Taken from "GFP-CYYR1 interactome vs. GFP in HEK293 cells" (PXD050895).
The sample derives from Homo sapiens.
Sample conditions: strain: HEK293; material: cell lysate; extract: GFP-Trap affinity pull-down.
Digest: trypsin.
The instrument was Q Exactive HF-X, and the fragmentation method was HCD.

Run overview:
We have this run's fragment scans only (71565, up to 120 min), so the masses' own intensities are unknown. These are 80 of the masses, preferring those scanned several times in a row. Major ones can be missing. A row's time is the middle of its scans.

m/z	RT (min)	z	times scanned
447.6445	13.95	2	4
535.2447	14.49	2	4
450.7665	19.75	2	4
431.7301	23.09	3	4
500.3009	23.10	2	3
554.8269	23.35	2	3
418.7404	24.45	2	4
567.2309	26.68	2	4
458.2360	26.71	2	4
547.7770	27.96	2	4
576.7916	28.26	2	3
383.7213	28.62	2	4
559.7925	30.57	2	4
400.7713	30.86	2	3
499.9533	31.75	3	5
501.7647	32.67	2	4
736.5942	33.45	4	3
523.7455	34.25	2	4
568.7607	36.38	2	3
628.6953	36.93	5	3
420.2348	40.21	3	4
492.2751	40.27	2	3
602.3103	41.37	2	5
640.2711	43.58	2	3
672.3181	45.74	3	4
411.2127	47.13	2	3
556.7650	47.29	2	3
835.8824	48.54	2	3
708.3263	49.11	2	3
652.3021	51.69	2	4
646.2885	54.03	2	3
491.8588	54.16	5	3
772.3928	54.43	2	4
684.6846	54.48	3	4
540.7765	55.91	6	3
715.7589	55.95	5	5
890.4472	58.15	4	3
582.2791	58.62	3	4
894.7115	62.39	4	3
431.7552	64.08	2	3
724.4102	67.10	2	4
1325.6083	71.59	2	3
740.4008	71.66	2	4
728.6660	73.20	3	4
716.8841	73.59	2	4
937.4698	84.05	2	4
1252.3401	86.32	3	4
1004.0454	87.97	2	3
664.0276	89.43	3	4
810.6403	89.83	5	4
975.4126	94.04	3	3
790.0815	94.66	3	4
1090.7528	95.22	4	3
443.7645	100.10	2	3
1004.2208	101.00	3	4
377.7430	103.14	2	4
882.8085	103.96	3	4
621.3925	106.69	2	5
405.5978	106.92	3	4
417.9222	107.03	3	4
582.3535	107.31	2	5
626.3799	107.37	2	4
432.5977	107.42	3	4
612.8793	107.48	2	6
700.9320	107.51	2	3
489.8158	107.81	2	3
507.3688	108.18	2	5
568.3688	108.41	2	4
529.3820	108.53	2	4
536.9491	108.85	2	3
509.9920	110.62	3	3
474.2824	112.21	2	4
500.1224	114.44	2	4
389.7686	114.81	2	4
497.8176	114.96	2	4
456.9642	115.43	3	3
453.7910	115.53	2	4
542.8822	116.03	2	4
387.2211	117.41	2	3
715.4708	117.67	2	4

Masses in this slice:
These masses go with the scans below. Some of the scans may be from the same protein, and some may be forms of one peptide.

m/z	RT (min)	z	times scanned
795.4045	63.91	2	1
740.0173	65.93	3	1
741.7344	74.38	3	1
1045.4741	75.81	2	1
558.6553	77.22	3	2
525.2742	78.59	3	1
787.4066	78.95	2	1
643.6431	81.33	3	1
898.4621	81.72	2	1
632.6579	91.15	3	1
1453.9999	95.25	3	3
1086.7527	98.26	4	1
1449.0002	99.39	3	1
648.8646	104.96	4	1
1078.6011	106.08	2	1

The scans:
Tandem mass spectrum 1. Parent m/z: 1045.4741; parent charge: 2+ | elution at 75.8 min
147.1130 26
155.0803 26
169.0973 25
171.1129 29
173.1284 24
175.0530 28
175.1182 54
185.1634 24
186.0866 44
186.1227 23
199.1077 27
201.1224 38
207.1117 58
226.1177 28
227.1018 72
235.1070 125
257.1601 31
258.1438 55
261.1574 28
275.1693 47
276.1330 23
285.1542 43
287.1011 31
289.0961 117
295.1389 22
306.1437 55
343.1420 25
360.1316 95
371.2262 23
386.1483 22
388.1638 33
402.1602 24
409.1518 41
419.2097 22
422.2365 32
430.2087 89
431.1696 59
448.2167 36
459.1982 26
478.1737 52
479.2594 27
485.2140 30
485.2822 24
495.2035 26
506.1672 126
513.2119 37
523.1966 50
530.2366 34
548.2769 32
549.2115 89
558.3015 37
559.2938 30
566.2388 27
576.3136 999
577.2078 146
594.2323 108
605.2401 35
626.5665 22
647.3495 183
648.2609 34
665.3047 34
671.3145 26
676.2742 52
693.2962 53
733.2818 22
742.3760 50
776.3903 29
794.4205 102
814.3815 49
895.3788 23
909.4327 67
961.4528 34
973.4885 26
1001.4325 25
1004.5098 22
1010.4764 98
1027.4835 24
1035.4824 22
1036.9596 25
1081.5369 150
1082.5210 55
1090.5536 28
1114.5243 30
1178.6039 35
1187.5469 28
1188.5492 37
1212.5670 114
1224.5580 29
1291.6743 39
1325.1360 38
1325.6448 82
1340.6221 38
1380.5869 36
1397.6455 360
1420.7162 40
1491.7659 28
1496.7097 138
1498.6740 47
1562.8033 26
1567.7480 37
Fragment ions:
- y1 +K, 147.1130
- y2 +Q, 275.1693
- y3 +F, 422.2365
- y4 +G, 479.2594
- y5 +P, 576.3136
- y6 +A, 647.3495
- y7 +F, 794.4205
- y8 +D, 909.4327
- y9 +T, 1010.4764
- y10 +A, 1081.5369
- y11 +M, 1212.5670
- y12 +Q, 1340.6221
- y13 +G, 1397.6455
- y14 +V, 1496.7097
- y15 +A, 1567.7480
- b2 +YA, 235.1070
- b3 +A, 306.1437
- b4 +C, 409.1518
- b5 +N, 523.1966
- b6 +A, 594.2323
- b7 +V, 693.2962
- y2-H2O, 257.1601
- y2-NH3, 258.1438
- y5-NH3, 559.2938
- b5-NH3, 506.1672
- b6-NH3, 577.2078
- b7-NH3, 676.2742
- a2, 207.1117
- a5, 495.2035
- a6, 566.2388
- a7, 665.3047
- precursor-NH3^2, 1036.9596
- int PG, 155.0803
- int AP, 169.0973
- int AV, 171.1129
- int AC, 175.0530
- int NA, 186.0866
- int APG, 226.1177
- int FQ, 276.1330
- int NAV, 285.1542
- int ACN, 289.0961
- int AACN, 360.1316
- int CNAV, 388.1638
- int PGFQ, 430.2087
Proposed peptide: YAACNAVGQMATDFAPGFQK (99%)

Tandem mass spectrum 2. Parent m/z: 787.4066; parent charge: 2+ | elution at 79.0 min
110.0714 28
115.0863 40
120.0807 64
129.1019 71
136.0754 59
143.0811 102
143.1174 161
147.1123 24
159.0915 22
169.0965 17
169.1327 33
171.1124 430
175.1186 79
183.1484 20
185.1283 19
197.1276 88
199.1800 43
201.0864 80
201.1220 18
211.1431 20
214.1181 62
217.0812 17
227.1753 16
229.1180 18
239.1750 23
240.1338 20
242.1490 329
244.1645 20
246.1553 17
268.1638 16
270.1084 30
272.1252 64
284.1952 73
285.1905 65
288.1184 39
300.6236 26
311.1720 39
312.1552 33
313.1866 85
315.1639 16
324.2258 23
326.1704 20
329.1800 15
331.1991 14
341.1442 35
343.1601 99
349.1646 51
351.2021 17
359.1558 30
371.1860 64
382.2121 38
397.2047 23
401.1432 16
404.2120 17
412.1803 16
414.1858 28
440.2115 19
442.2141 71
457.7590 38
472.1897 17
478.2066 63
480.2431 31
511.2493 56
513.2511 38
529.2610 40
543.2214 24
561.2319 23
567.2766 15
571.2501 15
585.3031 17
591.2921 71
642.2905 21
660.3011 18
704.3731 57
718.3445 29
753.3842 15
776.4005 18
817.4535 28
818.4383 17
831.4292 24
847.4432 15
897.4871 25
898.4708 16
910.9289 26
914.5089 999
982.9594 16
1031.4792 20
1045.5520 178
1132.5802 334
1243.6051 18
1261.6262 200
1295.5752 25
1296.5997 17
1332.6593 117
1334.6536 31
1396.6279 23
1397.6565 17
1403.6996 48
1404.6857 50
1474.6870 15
Fragment ions:
- y1 +R, 175.1186
- y2 +A, 246.1553
- y3 +C, 349.1646
- y4 +E, 478.2066
- y5 +L, 591.2921
- y6 +L, 704.3731
- y7 +L, 817.4535
- y8 +P, 914.5089
- y8^2, 457.7590
- y9 +M, 1045.5520
- y10 +S, 1132.5802
- y11 +E, 1261.6262
- y12 +A, 1332.6593
- y13 +A, 1403.6996
- b2 +VA, 171.1124
- b3 +A, 242.1490
- b4 +A, 313.1866
- b6 +ES, 529.2610
- b7 +M, 660.3011
- y8-NH3, 897.4871
- y11-H2O, 1243.6051
- b6-H2O, 511.2493
- b7-H2O, 642.2905
- a2, 143.1174
- a4, 285.1905
- int AA-CO, 115.0863
- int AA, 143.0811
- int PL-CO, 183.1484
- int LL-CO, 199.1800
- int AE, 201.0864
- int PL, 211.1431
- int AAA, 214.1181
- int ES, 217.0812
- int LL, 227.1753
- int AES-H2O, 270.1084
- int AAE, 272.1252
- int AES, 288.1184
- int PLL, 324.2258
- int AAAE, 343.1601
- int AAES, 359.1558
Proposed peptide: VAAAESMPLLLECAR (99%)

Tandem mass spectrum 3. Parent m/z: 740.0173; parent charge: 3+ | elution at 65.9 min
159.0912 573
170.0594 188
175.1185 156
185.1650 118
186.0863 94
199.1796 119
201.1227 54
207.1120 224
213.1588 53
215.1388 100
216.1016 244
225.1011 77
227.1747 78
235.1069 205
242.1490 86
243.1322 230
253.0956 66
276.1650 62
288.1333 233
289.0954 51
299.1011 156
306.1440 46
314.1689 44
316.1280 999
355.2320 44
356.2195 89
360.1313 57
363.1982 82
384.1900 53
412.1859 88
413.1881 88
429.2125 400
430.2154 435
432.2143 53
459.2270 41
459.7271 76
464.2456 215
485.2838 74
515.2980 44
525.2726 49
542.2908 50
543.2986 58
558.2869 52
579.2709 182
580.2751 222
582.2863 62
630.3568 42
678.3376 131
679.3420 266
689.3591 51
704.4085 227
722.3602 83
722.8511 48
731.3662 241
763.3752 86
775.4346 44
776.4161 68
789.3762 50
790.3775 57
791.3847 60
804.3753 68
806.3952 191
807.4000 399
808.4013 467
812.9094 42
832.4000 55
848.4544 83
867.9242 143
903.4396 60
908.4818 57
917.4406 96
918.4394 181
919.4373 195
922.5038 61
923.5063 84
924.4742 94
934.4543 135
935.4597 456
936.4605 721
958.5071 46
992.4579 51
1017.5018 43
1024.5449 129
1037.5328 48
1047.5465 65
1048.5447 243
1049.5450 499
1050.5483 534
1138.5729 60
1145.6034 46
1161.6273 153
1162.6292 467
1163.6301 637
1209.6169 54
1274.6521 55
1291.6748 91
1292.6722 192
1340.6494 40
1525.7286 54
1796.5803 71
Compared with scan 1, the neutral mass is about 128.10 Da heavier. Shared peaks include scan 1's b2 and b3. Moved by the same mass: scan 1's y5 to 704.4085 (y6 here), y6 to 775.4346 (y7 here), y7 to 922.5038 (y8 here), y8 to 1037.5328 (y9 here), y9 to 1138.5729 (y10 here).
Fragment ions:
- y6, 704.4085
- y7 +A, 775.4346
- y8 +F, 922.5038
- y9 +D, 1037.5328
- y10 +T, 1138.5729
- y11 +A, 1209.6169
- y12 +M, 1340.6494
- y14 +GQ, 1525.7286
- y14^2, 763.3752
- y15^2 +V, 812.9094
- y19^2, 992.4579
- b2 +YA, 235.1069
- b3 +A, 306.1440
- y15-NH3^2, 804.3753
- b3-H2O, 288.1333
- a2, 207.1120
Proposed peptide: YAACNAVGQMATDFAPGFQKK (90%)

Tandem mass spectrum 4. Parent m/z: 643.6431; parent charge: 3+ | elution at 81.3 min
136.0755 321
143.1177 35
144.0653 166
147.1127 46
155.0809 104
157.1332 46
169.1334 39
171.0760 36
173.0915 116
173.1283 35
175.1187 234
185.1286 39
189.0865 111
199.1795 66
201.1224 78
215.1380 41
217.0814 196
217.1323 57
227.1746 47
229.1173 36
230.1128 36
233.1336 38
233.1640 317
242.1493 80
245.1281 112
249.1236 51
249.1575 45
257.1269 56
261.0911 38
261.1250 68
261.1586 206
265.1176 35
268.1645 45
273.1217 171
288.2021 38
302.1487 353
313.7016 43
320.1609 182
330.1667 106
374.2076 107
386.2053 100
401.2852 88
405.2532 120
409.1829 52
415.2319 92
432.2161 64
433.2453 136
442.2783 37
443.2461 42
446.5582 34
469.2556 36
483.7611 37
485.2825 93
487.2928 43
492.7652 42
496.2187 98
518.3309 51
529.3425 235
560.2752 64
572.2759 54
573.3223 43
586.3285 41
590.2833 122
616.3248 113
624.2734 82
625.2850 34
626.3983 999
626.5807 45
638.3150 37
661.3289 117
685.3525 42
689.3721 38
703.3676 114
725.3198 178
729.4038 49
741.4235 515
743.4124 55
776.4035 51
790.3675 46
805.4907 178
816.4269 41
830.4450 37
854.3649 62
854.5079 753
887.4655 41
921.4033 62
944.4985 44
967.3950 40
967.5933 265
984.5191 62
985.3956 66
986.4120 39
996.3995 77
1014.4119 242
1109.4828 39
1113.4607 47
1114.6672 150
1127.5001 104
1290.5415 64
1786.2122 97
Fragment ions:
- y1 +R, 175.1187
- y3 +SM(+15.99), 409.1829
- y4 +S, 496.2187
- y5 +Q, 624.2734
- y6 +T, 725.3198
- y7 +E, 854.3649
- y8 +M, 985.3956
- y9 +Q, 1113.4607
- b2 +SE, 217.0814
- b3 +L, 330.1667
- b4 +L, 443.2461
- b5 +M(+15.99), 590.2833
- b6 +I, 703.3676
- b8 +IQ, 944.4985
- y4-CH4SO, 432.2161
- y5-CH4SO, 560.2752
- y7-CH4SO, 790.3675
- y8-CH4SO, 921.4033
- y8-H2O, 967.3950
- b5-H2O, 572.2759
- b6-H2O, 685.3525
- a2, 189.0865
Proposed peptide: SELLM(+15.99)IIQMETQSSM(+15.99)R (99%)

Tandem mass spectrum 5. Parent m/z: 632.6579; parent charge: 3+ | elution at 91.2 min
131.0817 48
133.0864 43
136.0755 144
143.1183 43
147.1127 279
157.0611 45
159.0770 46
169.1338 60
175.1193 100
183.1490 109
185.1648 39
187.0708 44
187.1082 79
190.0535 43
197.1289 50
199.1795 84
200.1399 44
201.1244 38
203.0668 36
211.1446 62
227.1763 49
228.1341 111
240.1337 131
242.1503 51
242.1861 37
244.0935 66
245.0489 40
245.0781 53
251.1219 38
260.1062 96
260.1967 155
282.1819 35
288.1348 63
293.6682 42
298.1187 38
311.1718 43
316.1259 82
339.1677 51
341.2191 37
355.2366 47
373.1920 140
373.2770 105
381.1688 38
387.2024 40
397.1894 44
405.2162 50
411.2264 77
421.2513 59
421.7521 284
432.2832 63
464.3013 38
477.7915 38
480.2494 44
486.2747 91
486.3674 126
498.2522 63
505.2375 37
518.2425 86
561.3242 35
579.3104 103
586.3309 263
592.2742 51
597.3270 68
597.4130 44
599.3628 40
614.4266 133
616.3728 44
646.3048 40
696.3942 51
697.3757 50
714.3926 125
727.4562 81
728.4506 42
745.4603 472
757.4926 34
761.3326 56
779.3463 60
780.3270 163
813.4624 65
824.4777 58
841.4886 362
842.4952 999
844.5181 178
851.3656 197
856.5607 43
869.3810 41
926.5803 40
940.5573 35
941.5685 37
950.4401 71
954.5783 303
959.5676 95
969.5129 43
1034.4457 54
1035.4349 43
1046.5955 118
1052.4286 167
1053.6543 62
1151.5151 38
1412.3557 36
Fragment ions:
- y1 +K, 147.1127
- y2 +L, 260.1967
- y3 +L, 373.2770
- y4 +L, 486.3674
- y5 +Q, 614.4266
- y6 +M, 745.4603
- y7 +V, 844.5181
- y8 +D, 959.5676
- y9 +S, 1046.5955
- b3 +EKF, 405.2162
- b6 +MQD, 779.3463
- b9 +ASD, 1052.4286
- b10 +V, 1151.5151
- y2-H2O, 242.1861
- y6-NH3, 728.4506
- b2-H2O, 240.1337
- b3-H2O, 387.2024
- b4-H2O, 518.2425
- b5-H2O, 646.3048
- b6-H2O, 761.3326
- b6-H2O^2, 381.1688
- int QLL, 355.2366
- int MQL, 373.1920
- int MQLL, 486.2747
Proposed peptide: EKFMQDASDVMQLLLK (99%)
Probably mixed in: KPFGAILNLVPLAESVVK (3+, m/z 632.38): y4 432.2832, y5 561.3242, b7 727.4562, y9 941.5685, b9 954.5783, b10 1053.6543

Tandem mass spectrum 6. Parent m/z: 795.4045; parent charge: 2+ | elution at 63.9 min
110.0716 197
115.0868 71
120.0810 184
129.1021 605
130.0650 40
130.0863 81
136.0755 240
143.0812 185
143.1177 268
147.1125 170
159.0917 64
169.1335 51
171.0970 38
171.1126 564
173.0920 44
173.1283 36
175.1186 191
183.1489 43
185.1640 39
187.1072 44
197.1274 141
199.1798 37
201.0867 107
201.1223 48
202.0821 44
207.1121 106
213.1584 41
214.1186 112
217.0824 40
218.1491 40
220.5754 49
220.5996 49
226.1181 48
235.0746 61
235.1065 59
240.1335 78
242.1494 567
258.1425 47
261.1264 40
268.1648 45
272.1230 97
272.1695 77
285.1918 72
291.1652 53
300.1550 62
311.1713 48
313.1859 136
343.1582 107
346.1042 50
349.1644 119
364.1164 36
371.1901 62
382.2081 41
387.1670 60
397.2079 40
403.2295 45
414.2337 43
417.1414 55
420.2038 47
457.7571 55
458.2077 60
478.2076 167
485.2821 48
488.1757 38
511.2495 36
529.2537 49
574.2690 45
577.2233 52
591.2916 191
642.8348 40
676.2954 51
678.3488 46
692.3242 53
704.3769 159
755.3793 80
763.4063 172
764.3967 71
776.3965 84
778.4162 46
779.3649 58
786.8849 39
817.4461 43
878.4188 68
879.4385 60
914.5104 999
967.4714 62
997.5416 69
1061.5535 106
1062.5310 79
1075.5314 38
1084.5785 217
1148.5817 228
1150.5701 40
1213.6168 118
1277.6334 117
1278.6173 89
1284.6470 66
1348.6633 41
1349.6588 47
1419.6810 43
Compared with scan 2, this peptide measures about 16.00 Da heavier. Recurring here: scan 2's y1, y3, y4, y5, y6, y7, y8 and y8^2. Shifted by that mass: scan 2's b7 to 676.2954, y9 to 1061.5535, y10 to 1148.5817, y11 to 1277.6334, y12 to 1348.6633.
Fragment ions:
- y1 +R, 175.1186
- y3 +CA, 349.1644
- y4 +E, 478.2076
- y5 +L, 591.2916
- y6 +L, 704.3769
- y7 +L, 817.4461
- y8 +P, 914.5104
- y8^2, 457.7571
- y9 +M(+15.99), 1061.5535
- y10 +S, 1148.5817
- y11 +E, 1277.6334
- y12 +A, 1348.6633
- y13 +A, 1419.6810
- b2 +VA, 171.1126
- b3 +A, 242.1494
- b4 +A, 313.1859
- b6 +ES, 529.2537
- b7 +M(+15.99), 676.2954
- y5-NH3, 574.2690
- y9-CH4SO, 997.5416
- y10-CH4SO, 1084.5785
- y11-CH4SO, 1213.6168
- b6-H2O, 511.2495
- a2, 143.1177
- a4, 285.1918
- precursor-CH4SO^2, 763.4063
- precursor-NH3^2, 786.8849
- int AA-CO, 115.0868
- int AA, 143.0812
- int AE-CO, 173.0920
- int AE, 201.0867
- int AAA, 214.1186
- int ES, 217.0824
- int SM(+15.99), 235.0746
- int AAE, 272.1230
- int AAAE, 343.1582
- int ESM(+15.99)-H2O, 346.1042
- int ESM(+15.99), 364.1164
- y12 iso1, 1349.6588
Proposed peptide: VAAAESM(+15.99)PLLLECAR (99%)

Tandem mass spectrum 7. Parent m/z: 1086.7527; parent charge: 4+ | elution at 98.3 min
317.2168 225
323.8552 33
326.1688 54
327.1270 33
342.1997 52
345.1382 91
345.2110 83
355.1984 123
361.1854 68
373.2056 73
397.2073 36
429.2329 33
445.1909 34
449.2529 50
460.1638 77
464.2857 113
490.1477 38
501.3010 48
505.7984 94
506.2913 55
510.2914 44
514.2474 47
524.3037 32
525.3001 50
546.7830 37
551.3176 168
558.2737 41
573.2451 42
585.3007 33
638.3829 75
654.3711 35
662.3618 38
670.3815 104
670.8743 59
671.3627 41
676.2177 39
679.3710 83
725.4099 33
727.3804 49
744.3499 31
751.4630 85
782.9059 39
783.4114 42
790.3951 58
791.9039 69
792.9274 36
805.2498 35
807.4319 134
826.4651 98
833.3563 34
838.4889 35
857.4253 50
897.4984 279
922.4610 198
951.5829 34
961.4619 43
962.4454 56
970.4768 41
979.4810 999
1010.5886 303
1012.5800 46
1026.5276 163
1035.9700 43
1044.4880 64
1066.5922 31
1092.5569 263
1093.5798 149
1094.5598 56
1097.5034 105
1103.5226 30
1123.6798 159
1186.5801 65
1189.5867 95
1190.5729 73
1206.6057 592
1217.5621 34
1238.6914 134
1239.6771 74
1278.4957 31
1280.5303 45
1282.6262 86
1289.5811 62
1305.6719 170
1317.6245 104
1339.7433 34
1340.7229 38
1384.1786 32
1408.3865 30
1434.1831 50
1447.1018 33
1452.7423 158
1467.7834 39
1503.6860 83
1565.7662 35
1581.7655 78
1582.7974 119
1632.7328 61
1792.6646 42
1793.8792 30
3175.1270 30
Fragment ions:
- y3 +GIK, 317.2168
- y4 +F, 464.2857
- y5 +S, 551.3176
- y6 +Q, 679.3710
- y7 +Q, 807.4319
- y8 +D, 922.4610
- y9 +G, 979.4810
- y10 +L, 1092.5569
- y10^2, 546.7830
- y11 +N, 1206.6057
- y12 +V, 1305.6719
- y13 +F, 1452.7423
- y14 +E, 1581.7655
- b4, 373.2056
- b5 +K, 501.3010
- b8 +PEV, 826.4651
- b9 +A, 897.4984
- b9^2, 449.2529
- b10 +L, 1010.5886
- b10^2, 505.7984
- b11 +L, 1123.6798
- b12 +D, 1238.6914
- b13 +T, 1339.7433
- b13^2, 670.3815
- b14 +Q, 1467.7834
- b16^2 +DM, 857.4253
- b19^2 +ENM, 1044.4880
- y7-NH3, 790.3951
- y9-H2O, 961.4619
- y9-NH3, 962.4454
- y11-NH3, 1189.5867
- b4-H2O, 355.1984
- b14-H2O^2, 725.4099
- b15-H2O^2, 782.9059
- b15-NH3^2, 783.4114
- b19-NH3^2, 1035.9700
- a4, 345.2110
- int PEV, 326.1688
- int DTQ-H2O, 327.1270
- int LLD, 342.1997
- int DTQ, 345.1382
- int FVN, 361.1854
- int PEVA, 397.2073
- int DTQD, 460.1638
- int PEVAL, 510.2914
Proposed peptide: TASIKPEVALLDTQDMENMSDDDGWEFVNLGDQQSFGIK (99%)

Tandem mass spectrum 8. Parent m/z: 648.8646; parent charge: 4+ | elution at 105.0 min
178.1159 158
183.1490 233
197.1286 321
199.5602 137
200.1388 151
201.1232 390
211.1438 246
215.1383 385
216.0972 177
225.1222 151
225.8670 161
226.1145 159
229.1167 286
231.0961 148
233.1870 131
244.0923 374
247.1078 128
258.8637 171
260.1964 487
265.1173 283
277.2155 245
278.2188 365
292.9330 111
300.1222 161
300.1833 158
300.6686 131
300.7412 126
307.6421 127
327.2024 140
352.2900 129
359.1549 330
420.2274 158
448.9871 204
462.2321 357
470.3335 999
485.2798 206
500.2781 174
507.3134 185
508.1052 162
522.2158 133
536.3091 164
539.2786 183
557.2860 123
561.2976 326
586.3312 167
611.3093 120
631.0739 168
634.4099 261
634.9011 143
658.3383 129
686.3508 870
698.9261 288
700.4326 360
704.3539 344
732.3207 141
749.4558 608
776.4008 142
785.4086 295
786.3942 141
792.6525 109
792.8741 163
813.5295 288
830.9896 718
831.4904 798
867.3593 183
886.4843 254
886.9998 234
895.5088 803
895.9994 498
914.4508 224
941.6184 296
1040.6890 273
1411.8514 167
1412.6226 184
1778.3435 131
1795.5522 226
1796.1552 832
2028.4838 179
Fragment ions:
- y2 +LK, 260.1964
- y4 +PL, 470.3335
- y6 +MV, 700.4326
- y7 +L, 813.5295
- y8 +K, 941.6184
- y9 +V, 1040.6890
- y11^2 +QV, 634.4099
- y12^2 +E, 698.9261
- y13^2 +T, 749.4558
- y14^2 +Y, 830.9896
- y15^2 +E, 895.5088
- b4, 500.2781
- b5 +G, 557.2860
- b6 +F, 704.3539
- y15-NH3^2, 886.9998
- b2-H2O, 225.1222
- b5-H2O, 539.2786
- b6-H2O, 686.3508
- b7-H2O, 785.4086
- b7-NH3, 786.3942
- b8-H2O, 914.4508
- a2, 215.1383
- int PL-CO, 183.1490
- int VP, 197.1286
- int VE-CO, 201.1232
- int PL, 211.1438
- int VE, 229.1167
- int TE, 231.0961
- int YT-H2O, 247.1078
- int YT, 265.1173
- int QVV, 327.2024
- int TEQ, 359.1549
- int KEGF, 462.2321
- int YTEQ, 522.2158
- y14^2 iso1, 831.4904
Proposed peptide: ELKEGFVEYTEQVVKLMVPLLK (99%)

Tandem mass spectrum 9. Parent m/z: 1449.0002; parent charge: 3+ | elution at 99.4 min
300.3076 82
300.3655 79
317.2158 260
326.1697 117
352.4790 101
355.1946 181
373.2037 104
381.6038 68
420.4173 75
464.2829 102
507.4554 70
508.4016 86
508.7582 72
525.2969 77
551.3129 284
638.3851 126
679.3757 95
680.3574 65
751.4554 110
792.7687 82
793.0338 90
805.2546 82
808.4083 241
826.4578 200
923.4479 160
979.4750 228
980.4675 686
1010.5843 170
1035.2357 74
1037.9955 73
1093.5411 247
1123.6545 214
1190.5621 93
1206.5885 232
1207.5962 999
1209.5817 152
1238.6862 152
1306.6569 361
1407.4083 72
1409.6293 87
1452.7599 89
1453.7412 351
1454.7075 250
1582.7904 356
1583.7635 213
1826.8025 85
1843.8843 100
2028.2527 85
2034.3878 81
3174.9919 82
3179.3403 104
Relative to scan 7, this peptide measures about 1.00 Da heavier. The peaks in common include scan 7's b4, b8, b10, b11, b12, y3, y4 and y5. Shifted by that mass: scan 7's y6 to 680.3574, y8 to 923.4479, y9 to 980.4675, y10 to 1093.5411, y11 to 1207.5962.
Fragment ions:
- y3 +GIK, 317.2158
- y4 +F, 464.2829
- y5 +S, 551.3129
- y6 +Q(+0.98), 680.3574
- y7 +Q, 808.4083
- y8 +D, 923.4479
- y9 +G, 980.4675
- y10 +L, 1093.5411
- y11 +N, 1207.5962
- y12 +V, 1306.6569
- y13 +F, 1453.7412
- y14 +E, 1582.7904
- b4, 373.2037
- b8, 826.4578
- b10 +AL, 1010.5843
- b11 +L, 1123.6545
- b12 +D, 1238.6862
- y11-NH3, 1190.5621
- b4-H2O, 355.1946
- b37-H2O^2, 2034.3878
- int PEV, 326.1697
Proposed peptide: TASIKPEVALLDTQDMENMSDDDGWEFVNLGDQQ(+0.98)SFGIK (55%); or TASIKPEVALLDTQDMENMSDDDGWEFVNLGDQ(+0.98)QSFGIK (35%)
The fragments leave the site open.

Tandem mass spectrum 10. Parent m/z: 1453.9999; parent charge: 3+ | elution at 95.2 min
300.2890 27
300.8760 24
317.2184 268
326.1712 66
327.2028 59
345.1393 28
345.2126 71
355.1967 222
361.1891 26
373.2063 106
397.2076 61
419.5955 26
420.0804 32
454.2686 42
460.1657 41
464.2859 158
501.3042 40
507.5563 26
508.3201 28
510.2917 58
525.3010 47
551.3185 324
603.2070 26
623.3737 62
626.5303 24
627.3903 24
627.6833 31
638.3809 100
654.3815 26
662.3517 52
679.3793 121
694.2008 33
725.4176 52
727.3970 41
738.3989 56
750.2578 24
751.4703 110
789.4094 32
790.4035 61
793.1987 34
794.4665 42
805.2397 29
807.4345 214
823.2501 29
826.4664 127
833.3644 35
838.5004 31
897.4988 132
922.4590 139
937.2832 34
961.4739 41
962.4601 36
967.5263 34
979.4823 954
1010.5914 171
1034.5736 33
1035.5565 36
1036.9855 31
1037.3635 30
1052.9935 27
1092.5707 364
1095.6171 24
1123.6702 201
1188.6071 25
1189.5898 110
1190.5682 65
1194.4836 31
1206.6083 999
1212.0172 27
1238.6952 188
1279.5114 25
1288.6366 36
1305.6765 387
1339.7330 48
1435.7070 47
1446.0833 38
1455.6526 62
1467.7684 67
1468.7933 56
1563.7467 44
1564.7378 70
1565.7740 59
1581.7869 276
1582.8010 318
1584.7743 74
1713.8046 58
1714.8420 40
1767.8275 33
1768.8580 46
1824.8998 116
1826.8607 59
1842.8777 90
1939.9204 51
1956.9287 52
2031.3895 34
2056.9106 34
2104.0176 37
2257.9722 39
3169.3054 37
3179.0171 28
Against scan 7, this peptide measures about 16.00 Da heavier. The peaks in common include that scan's y6, y7, y8, y9, y10, y11, y12 and y14.
Fragment ions:
- y3 +GIK, 317.2184
- y4 +F, 464.2859
- y5 +S, 551.3185
- y6 +Q, 679.3793
- y7 +Q, 807.4345
- y8 +D, 922.4590
- y9 +G, 979.4823
- y10 +L, 1092.5707
- y11 +N, 1206.6083
- y12 +V, 1305.6765
- y14 +EF, 1581.7869
- y16 +GW, 1824.8998
- y17 +D, 1939.9204
- b4, 373.2063
- b5 +K, 501.3042
- b7 +PE, 727.3970
- b8 +V, 826.4664
- b9 +A, 897.4988
- b10 +L, 1010.5914
- b11 +L, 1123.6702
- b12 +D, 1238.6952
- b13 +T, 1339.7330
- b19, 2104.0176
- y6-NH3, 662.3517
- y7-NH3, 790.4035
- y9-H2O, 961.4739
- y9-NH3, 962.4601
- y11-H2O, 1188.6071
- y11-NH3, 1189.5898
- y12-NH3, 1288.6366
- y13-NH3, 1435.7070
- b4-H2O, 355.1967
- a4, 345.2126
- int PEV, 326.1712
- int VNL, 327.2028
- int DTQ, 345.1393
- int FVN, 361.1891
- int PEVA, 397.2076
- int KPEV, 454.2686
- int DTQD, 460.1657
- int PEVAL, 510.2917
- int PEVALL, 623.3737
- y14 iso1, 1582.8010
Proposed peptide: TASIKPEVALLDTQDM(+15.99)ENMSDDDGWEFVNLGDQQSFGIK (50%); or TASIKPEVALLDTQDMENM(+15.99)SDDDGWEFVNLGDQQSFGIK (45%)
The fragments leave the site open.

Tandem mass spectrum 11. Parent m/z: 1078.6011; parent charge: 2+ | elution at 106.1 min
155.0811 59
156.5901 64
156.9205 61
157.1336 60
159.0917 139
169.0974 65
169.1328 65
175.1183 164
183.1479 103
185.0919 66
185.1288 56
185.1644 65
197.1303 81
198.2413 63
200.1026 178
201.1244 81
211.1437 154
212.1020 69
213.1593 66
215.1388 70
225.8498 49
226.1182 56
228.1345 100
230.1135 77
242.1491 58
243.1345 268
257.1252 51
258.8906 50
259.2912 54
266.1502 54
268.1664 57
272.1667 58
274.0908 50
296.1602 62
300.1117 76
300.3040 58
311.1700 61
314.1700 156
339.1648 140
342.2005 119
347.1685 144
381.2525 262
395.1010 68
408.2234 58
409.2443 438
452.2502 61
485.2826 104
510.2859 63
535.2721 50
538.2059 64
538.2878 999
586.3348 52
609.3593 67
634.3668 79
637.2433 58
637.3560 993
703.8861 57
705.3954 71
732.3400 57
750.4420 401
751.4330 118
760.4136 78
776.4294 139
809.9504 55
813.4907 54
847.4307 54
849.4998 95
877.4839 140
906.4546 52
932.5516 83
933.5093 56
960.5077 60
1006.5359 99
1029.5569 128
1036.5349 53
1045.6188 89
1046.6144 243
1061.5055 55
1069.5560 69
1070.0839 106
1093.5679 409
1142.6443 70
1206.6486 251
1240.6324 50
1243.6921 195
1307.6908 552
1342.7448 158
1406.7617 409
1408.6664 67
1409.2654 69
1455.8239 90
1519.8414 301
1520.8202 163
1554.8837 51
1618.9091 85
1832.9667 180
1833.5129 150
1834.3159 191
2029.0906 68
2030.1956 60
Fragment ions:
- y5, 634.3668
- y6 +A, 705.3954
- y7 +A, 776.4294
- y8 +T, 877.4839
- y9 +E, 1006.5359
- y10 +S, 1093.5679
- y11 +L, 1206.6486
- y12 +T, 1307.6908
- y13 +V, 1406.7617
- y13^2, 703.8861
- y14 +I, 1519.8414
- y15 +V, 1618.9091
- y15^2, 809.9504
- b3 +(-17.03)-QLA, 296.1602
- b4 +L, 409.2443
- b5 +E, 538.2878
- b6 +V, 637.3560
- b7 +I, 750.4420
- b8 +V, 849.4998
- y8-CH4SO, 813.4907
- y11-CH4SO, 1142.6443
- y12-CH4SO, 1243.6921
- y14-H2O^2, 751.4330
- b9-H2O, 932.5516
- b10-H2O, 1045.6188
- b10-NH3, 1046.6144
- a2, 197.1303
- a3, 268.1664
- a6, 609.3593
- precursor-NH3^2, 1070.0839
- int LA-CO, 157.1336
- int LA, 185.1288
- int VI-CO, 185.1644
- int VT, 201.1244
- int VI, 213.1593
- int TL, 215.1388
- int LE, 243.1345
- int ALE, 314.1700
- int LEV, 342.2005
Proposed peptide: (-17.03)-QLALEVIVTLSETAAAM(+15.99)LRK (99%)

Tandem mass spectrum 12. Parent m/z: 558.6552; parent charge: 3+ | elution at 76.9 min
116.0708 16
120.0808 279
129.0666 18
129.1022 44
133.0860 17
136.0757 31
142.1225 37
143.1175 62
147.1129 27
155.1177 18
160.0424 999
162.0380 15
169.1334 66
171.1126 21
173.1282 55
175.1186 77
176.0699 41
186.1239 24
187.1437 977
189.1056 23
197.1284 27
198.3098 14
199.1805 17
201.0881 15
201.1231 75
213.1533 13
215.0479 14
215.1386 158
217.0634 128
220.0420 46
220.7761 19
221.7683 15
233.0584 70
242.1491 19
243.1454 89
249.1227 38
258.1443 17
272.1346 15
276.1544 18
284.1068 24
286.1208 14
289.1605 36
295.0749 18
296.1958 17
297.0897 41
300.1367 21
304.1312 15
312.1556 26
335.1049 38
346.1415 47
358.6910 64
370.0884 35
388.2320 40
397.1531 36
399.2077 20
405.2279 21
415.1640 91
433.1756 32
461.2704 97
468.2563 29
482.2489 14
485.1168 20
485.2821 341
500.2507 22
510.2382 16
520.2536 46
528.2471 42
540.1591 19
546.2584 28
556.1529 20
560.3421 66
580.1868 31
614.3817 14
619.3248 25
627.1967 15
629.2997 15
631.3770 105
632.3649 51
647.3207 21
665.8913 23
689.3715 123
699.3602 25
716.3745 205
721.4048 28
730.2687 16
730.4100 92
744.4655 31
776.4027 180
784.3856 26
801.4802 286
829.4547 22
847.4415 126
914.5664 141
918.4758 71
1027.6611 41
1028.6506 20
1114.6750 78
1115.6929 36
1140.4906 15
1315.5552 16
Fragment ions:
- y1 +K, 147.1129
- y2 +E, 276.1544
- y4 +GK, 461.2704
- y5 +V, 560.3421
- y6 +A, 631.3770
- y7 +L, 744.4655
- y8 +G, 801.4802
- y9 +I, 914.5664
- y10 +L, 1027.6611
- y11 +S, 1114.6750
- y12^2 +I, 614.3817
- y13^2 +C, 665.8913
- y14^2 +E, 730.4100
- b2 +TI, 215.1386
- y1-H2O, 129.1022
- y2-H2O, 258.1443
- y14-H2O^2, 721.4048
- b2-H2O, 197.1284
- b6-H2O, 629.2997
- a2, 187.1437
- int GLA, 242.1491
- int CIS-H2O, 286.1208
- int CIS, 304.1312
- int IEC, 346.1415
- int ECIS, 433.1756
Proposed peptide: TIECISLIGLAVGKEK (99%)
Probably mixed in: GAEEMETVIPVDVMR (3+, m/z 559.27): b2 129.0666, y1 175.1186, y3 405.2279, y4 520.2536, y5 619.3248, y6 716.3745, y7 829.4547

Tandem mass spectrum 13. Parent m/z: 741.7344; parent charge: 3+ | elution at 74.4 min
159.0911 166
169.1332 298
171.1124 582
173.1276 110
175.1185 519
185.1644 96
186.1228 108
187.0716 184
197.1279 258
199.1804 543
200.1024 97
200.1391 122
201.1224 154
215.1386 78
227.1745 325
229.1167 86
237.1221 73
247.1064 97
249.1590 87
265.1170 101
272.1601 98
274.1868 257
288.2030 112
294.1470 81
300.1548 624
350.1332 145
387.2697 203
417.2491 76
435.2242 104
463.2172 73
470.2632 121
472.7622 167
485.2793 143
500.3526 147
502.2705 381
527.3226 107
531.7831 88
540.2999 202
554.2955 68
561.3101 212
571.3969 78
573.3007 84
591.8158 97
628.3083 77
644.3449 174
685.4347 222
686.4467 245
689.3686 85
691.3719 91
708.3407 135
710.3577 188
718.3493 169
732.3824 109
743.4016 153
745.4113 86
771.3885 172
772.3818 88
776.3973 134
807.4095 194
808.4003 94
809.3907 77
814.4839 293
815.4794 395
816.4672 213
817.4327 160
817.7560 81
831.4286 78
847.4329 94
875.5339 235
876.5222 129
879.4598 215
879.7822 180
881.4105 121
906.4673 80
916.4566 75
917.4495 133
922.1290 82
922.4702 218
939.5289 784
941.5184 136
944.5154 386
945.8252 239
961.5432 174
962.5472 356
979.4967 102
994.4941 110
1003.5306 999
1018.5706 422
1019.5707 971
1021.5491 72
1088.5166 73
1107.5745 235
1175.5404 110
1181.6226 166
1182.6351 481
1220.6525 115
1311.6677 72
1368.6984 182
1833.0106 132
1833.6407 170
Fragment ions:
- y2 +M(+15.99)K, 294.1470
- y5 +GPL, 561.3101
- y6 +M(+15.99), 708.3407
- y7 +V, 807.4095
- y8 +V, 906.4673
- y9 +P, 1003.5306
- y9^2, 502.2705
- b2 +IL, 227.1745
- b7, 816.4672
- b8 +Q, 944.5154
- b8^2, 472.7622
- b9 +Y, 1107.5745
- b9^2, 554.2955
- b10 +L, 1220.6525
- y6-CH4SO, 644.3449
- y9-CH4SO, 939.5289
- a2, 199.1804
Proposed peptide: ILGKEFQQYLPVVM(+15.99)GPLM(+15.99)K (99%)

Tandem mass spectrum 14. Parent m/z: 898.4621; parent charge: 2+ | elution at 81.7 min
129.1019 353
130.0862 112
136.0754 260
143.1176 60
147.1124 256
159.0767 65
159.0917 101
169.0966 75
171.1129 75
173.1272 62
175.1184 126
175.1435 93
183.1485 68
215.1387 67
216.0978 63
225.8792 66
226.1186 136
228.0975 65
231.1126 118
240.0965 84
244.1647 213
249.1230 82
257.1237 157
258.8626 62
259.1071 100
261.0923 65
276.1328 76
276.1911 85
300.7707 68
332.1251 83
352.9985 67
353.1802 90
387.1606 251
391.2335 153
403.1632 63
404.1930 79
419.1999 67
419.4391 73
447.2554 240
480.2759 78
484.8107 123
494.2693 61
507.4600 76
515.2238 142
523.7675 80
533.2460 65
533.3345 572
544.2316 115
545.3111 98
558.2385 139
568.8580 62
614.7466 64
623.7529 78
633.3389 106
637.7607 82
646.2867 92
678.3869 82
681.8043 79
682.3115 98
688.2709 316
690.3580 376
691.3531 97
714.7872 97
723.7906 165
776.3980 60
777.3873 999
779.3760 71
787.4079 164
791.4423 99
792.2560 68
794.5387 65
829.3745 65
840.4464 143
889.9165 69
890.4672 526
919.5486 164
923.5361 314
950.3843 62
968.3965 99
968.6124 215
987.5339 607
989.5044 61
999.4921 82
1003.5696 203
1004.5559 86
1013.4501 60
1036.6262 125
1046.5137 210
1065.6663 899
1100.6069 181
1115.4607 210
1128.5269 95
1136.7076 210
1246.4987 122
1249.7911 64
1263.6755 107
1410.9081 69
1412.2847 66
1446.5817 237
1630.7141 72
Fragment ions:
- y1 +K, 147.1124
- y3 +LM, 391.2335
- y5 +GP, 545.3111
- y8 +VVM(+15.99), 890.4672
- y9 +P, 987.5339
- y9^2, 494.2693
- y10 +L, 1100.6069
- y11 +Y, 1263.6755
- b4, 533.2460
- y1-H2O, 129.1019
- y1-NH3, 130.0862
- y9-CH4SO, 923.5361
- b2-H2O, 259.1071
- b3-H2O, 387.1606
- b4-H2O, 515.2238
- a2, 249.1230
- int FQQ, 404.1930
- imm. Y, 136.0754
Proposed peptide: EFQQYLPVVM(+15.99)GPLMK (98%)

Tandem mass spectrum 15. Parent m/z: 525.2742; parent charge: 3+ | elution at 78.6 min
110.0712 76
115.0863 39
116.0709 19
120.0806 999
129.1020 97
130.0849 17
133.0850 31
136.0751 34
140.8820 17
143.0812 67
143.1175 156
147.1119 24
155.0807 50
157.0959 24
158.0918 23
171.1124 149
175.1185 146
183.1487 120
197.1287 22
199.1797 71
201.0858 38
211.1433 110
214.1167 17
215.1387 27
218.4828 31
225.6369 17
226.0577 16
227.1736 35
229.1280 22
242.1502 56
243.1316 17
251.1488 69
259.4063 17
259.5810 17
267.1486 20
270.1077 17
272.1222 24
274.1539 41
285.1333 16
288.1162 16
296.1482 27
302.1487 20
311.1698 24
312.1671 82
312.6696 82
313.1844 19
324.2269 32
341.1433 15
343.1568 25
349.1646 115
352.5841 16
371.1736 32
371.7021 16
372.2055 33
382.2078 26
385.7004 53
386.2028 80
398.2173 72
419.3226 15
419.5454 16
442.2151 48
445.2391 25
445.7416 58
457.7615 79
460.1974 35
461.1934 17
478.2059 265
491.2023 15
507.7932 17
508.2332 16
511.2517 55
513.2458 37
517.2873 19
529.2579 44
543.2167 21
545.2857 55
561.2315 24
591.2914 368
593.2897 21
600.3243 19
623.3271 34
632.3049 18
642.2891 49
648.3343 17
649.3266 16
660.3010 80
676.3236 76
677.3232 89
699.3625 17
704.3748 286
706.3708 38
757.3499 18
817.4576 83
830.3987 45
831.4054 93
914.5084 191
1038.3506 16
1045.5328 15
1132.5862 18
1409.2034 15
The same neutral mass as scan 2, at another charge and at about the same time. Shared peaks include that scan's y3, y4, y5, y6, y7, y8, y8^2 and y10.
Fragment ions:
- y1 +R, 175.1185
- y3 +CA, 349.1646
- y4 +E, 478.2059
- y5 +L, 591.2914
- y5^2, 296.1482
- y6 +L, 704.3748
- y7 +L, 817.4576
- y8 +P, 914.5084
- y8^2, 457.7615
- y10 +SM, 1132.5862
- b2 +VA, 171.1124
- b3 +A, 242.1502
- b4 +A, 313.1844
- b6 +ES, 529.2579
- b7 +M, 660.3010
- b8 +P, 757.3499
- y1-NH3, 158.0918
- y2-NH3, 229.1280
- y4-H2O, 460.1974
- b6-H2O, 511.2517
- b7-H2O, 642.2891
- a2, 143.1175
- a7, 632.3049
- int AAA, 214.1167
- int AES-H2O, 270.1077
- int AAE, 272.1222
- int AES, 288.1162
- int PLL, 324.2269
Proposed peptide: VAAAESMPLLLECAR (99%)

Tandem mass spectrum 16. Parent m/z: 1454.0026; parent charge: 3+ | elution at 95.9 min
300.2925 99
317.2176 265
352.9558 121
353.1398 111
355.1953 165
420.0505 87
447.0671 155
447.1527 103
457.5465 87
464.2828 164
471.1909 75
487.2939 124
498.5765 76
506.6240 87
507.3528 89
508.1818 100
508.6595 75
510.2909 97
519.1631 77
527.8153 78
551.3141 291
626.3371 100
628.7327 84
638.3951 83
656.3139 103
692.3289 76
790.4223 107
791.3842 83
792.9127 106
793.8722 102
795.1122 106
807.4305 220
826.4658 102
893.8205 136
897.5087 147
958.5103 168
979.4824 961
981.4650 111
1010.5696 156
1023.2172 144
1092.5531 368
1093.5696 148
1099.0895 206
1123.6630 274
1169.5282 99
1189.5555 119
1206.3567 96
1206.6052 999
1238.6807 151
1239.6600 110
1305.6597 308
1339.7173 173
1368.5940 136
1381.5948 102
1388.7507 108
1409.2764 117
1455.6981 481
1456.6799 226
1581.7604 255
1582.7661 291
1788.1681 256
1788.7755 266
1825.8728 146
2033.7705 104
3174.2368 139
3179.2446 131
Against scan 7, this peptide measures about 16.00 Da heavier. Recurring here: scan 7's y4, y5, y7, y9, y10, y11, y12 and y14.
Fragment ions:
- y3 +GIK, 317.2176
- y4 +F, 464.2828
- y5 +S, 551.3141
- y7 +QQ, 807.4305
- y9 +GD, 979.4824
- y10 +L, 1092.5531
- y11 +N, 1206.6052
- y12 +V, 1305.6597
- y14 +EF, 1581.7604
- y14^2, 791.3842
- b8, 826.4658
- b9 +A, 897.5087
- b10 +L, 1010.5696
- b11 +L, 1123.6630
- b12 +D, 1238.6807
- b13 +T, 1339.7173
- y7-NH3, 790.4223
- y11-NH3, 1189.5555
- b4-H2O, 355.1953
- b25-NH3^2, 1381.5948
- int PEVAL, 510.2909
- y14 iso1, 1582.7661
Proposed peptide: TASIKPEVALLDTQDM(+15.99)ENMSDDDGWEFVNLGDQQSFGIK (55%); or TASIKPEVALLDTQDMENM(+15.99)SDDDGWEFVNLGDQQSFGIK (35%)
The fragments leave the site open.

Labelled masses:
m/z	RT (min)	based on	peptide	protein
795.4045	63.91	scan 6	VAAAESM(+15.99)PLLLECAR	IPO5
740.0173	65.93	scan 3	YAACNAVGQMATDFAPGFQKK	IPO5
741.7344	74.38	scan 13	ILGKEFQQYLPVVM(+15.99)GPLM(+15.99)K	IPO5
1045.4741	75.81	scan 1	YAACNAVGQMATDFAPGFQK	IPO5
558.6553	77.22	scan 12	TIECISLIGLAVGKEK	IPO5
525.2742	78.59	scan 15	VAAAESMPLLLECAR	IPO5
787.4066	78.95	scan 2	VAAAESMPLLLECAR	IPO5
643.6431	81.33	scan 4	SELLM(+15.99)IIQMETQSSM(+15.99)R	IPO5
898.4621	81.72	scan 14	EFQQYLPVVM(+15.99)GPLMK	IPO5
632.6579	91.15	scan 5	EKFMQDASDVMQLLLK	IPO5
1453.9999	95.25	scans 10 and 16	TASIKPEVALLDTQDM(+15.99)ENMSDDDGWEFVNLGDQQSFGIK (site uncertain)	IPO5
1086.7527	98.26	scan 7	TASIKPEVALLDTQDMENMSDDDGWEFVNLGDQQSFGIK	IPO5
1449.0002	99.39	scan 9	TASIKPEVALLDTQDMENMSDDDGWEFVNLGDQQ(+0.98)SFGIK (site uncertain)	IPO5
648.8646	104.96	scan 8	ELKEGFVEYTEQVVKLMVPLLK	IPO5
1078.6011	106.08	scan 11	(-17.03)-QLALEVIVTLSETAAAM(+15.99)LRK	IPO5

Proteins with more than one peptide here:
- Scans 1, 2, 3, 4, 5, 6, 7, 8, 9, 10, 11, 12, 13, 14, 15 and 16: 11 peptides of Importin-5 (IPO5, O00410). These scans cover residues 91-106, 277-296, 417-437, 557-586, 614-671, 691-712 and 721-735 of its 1097 residues.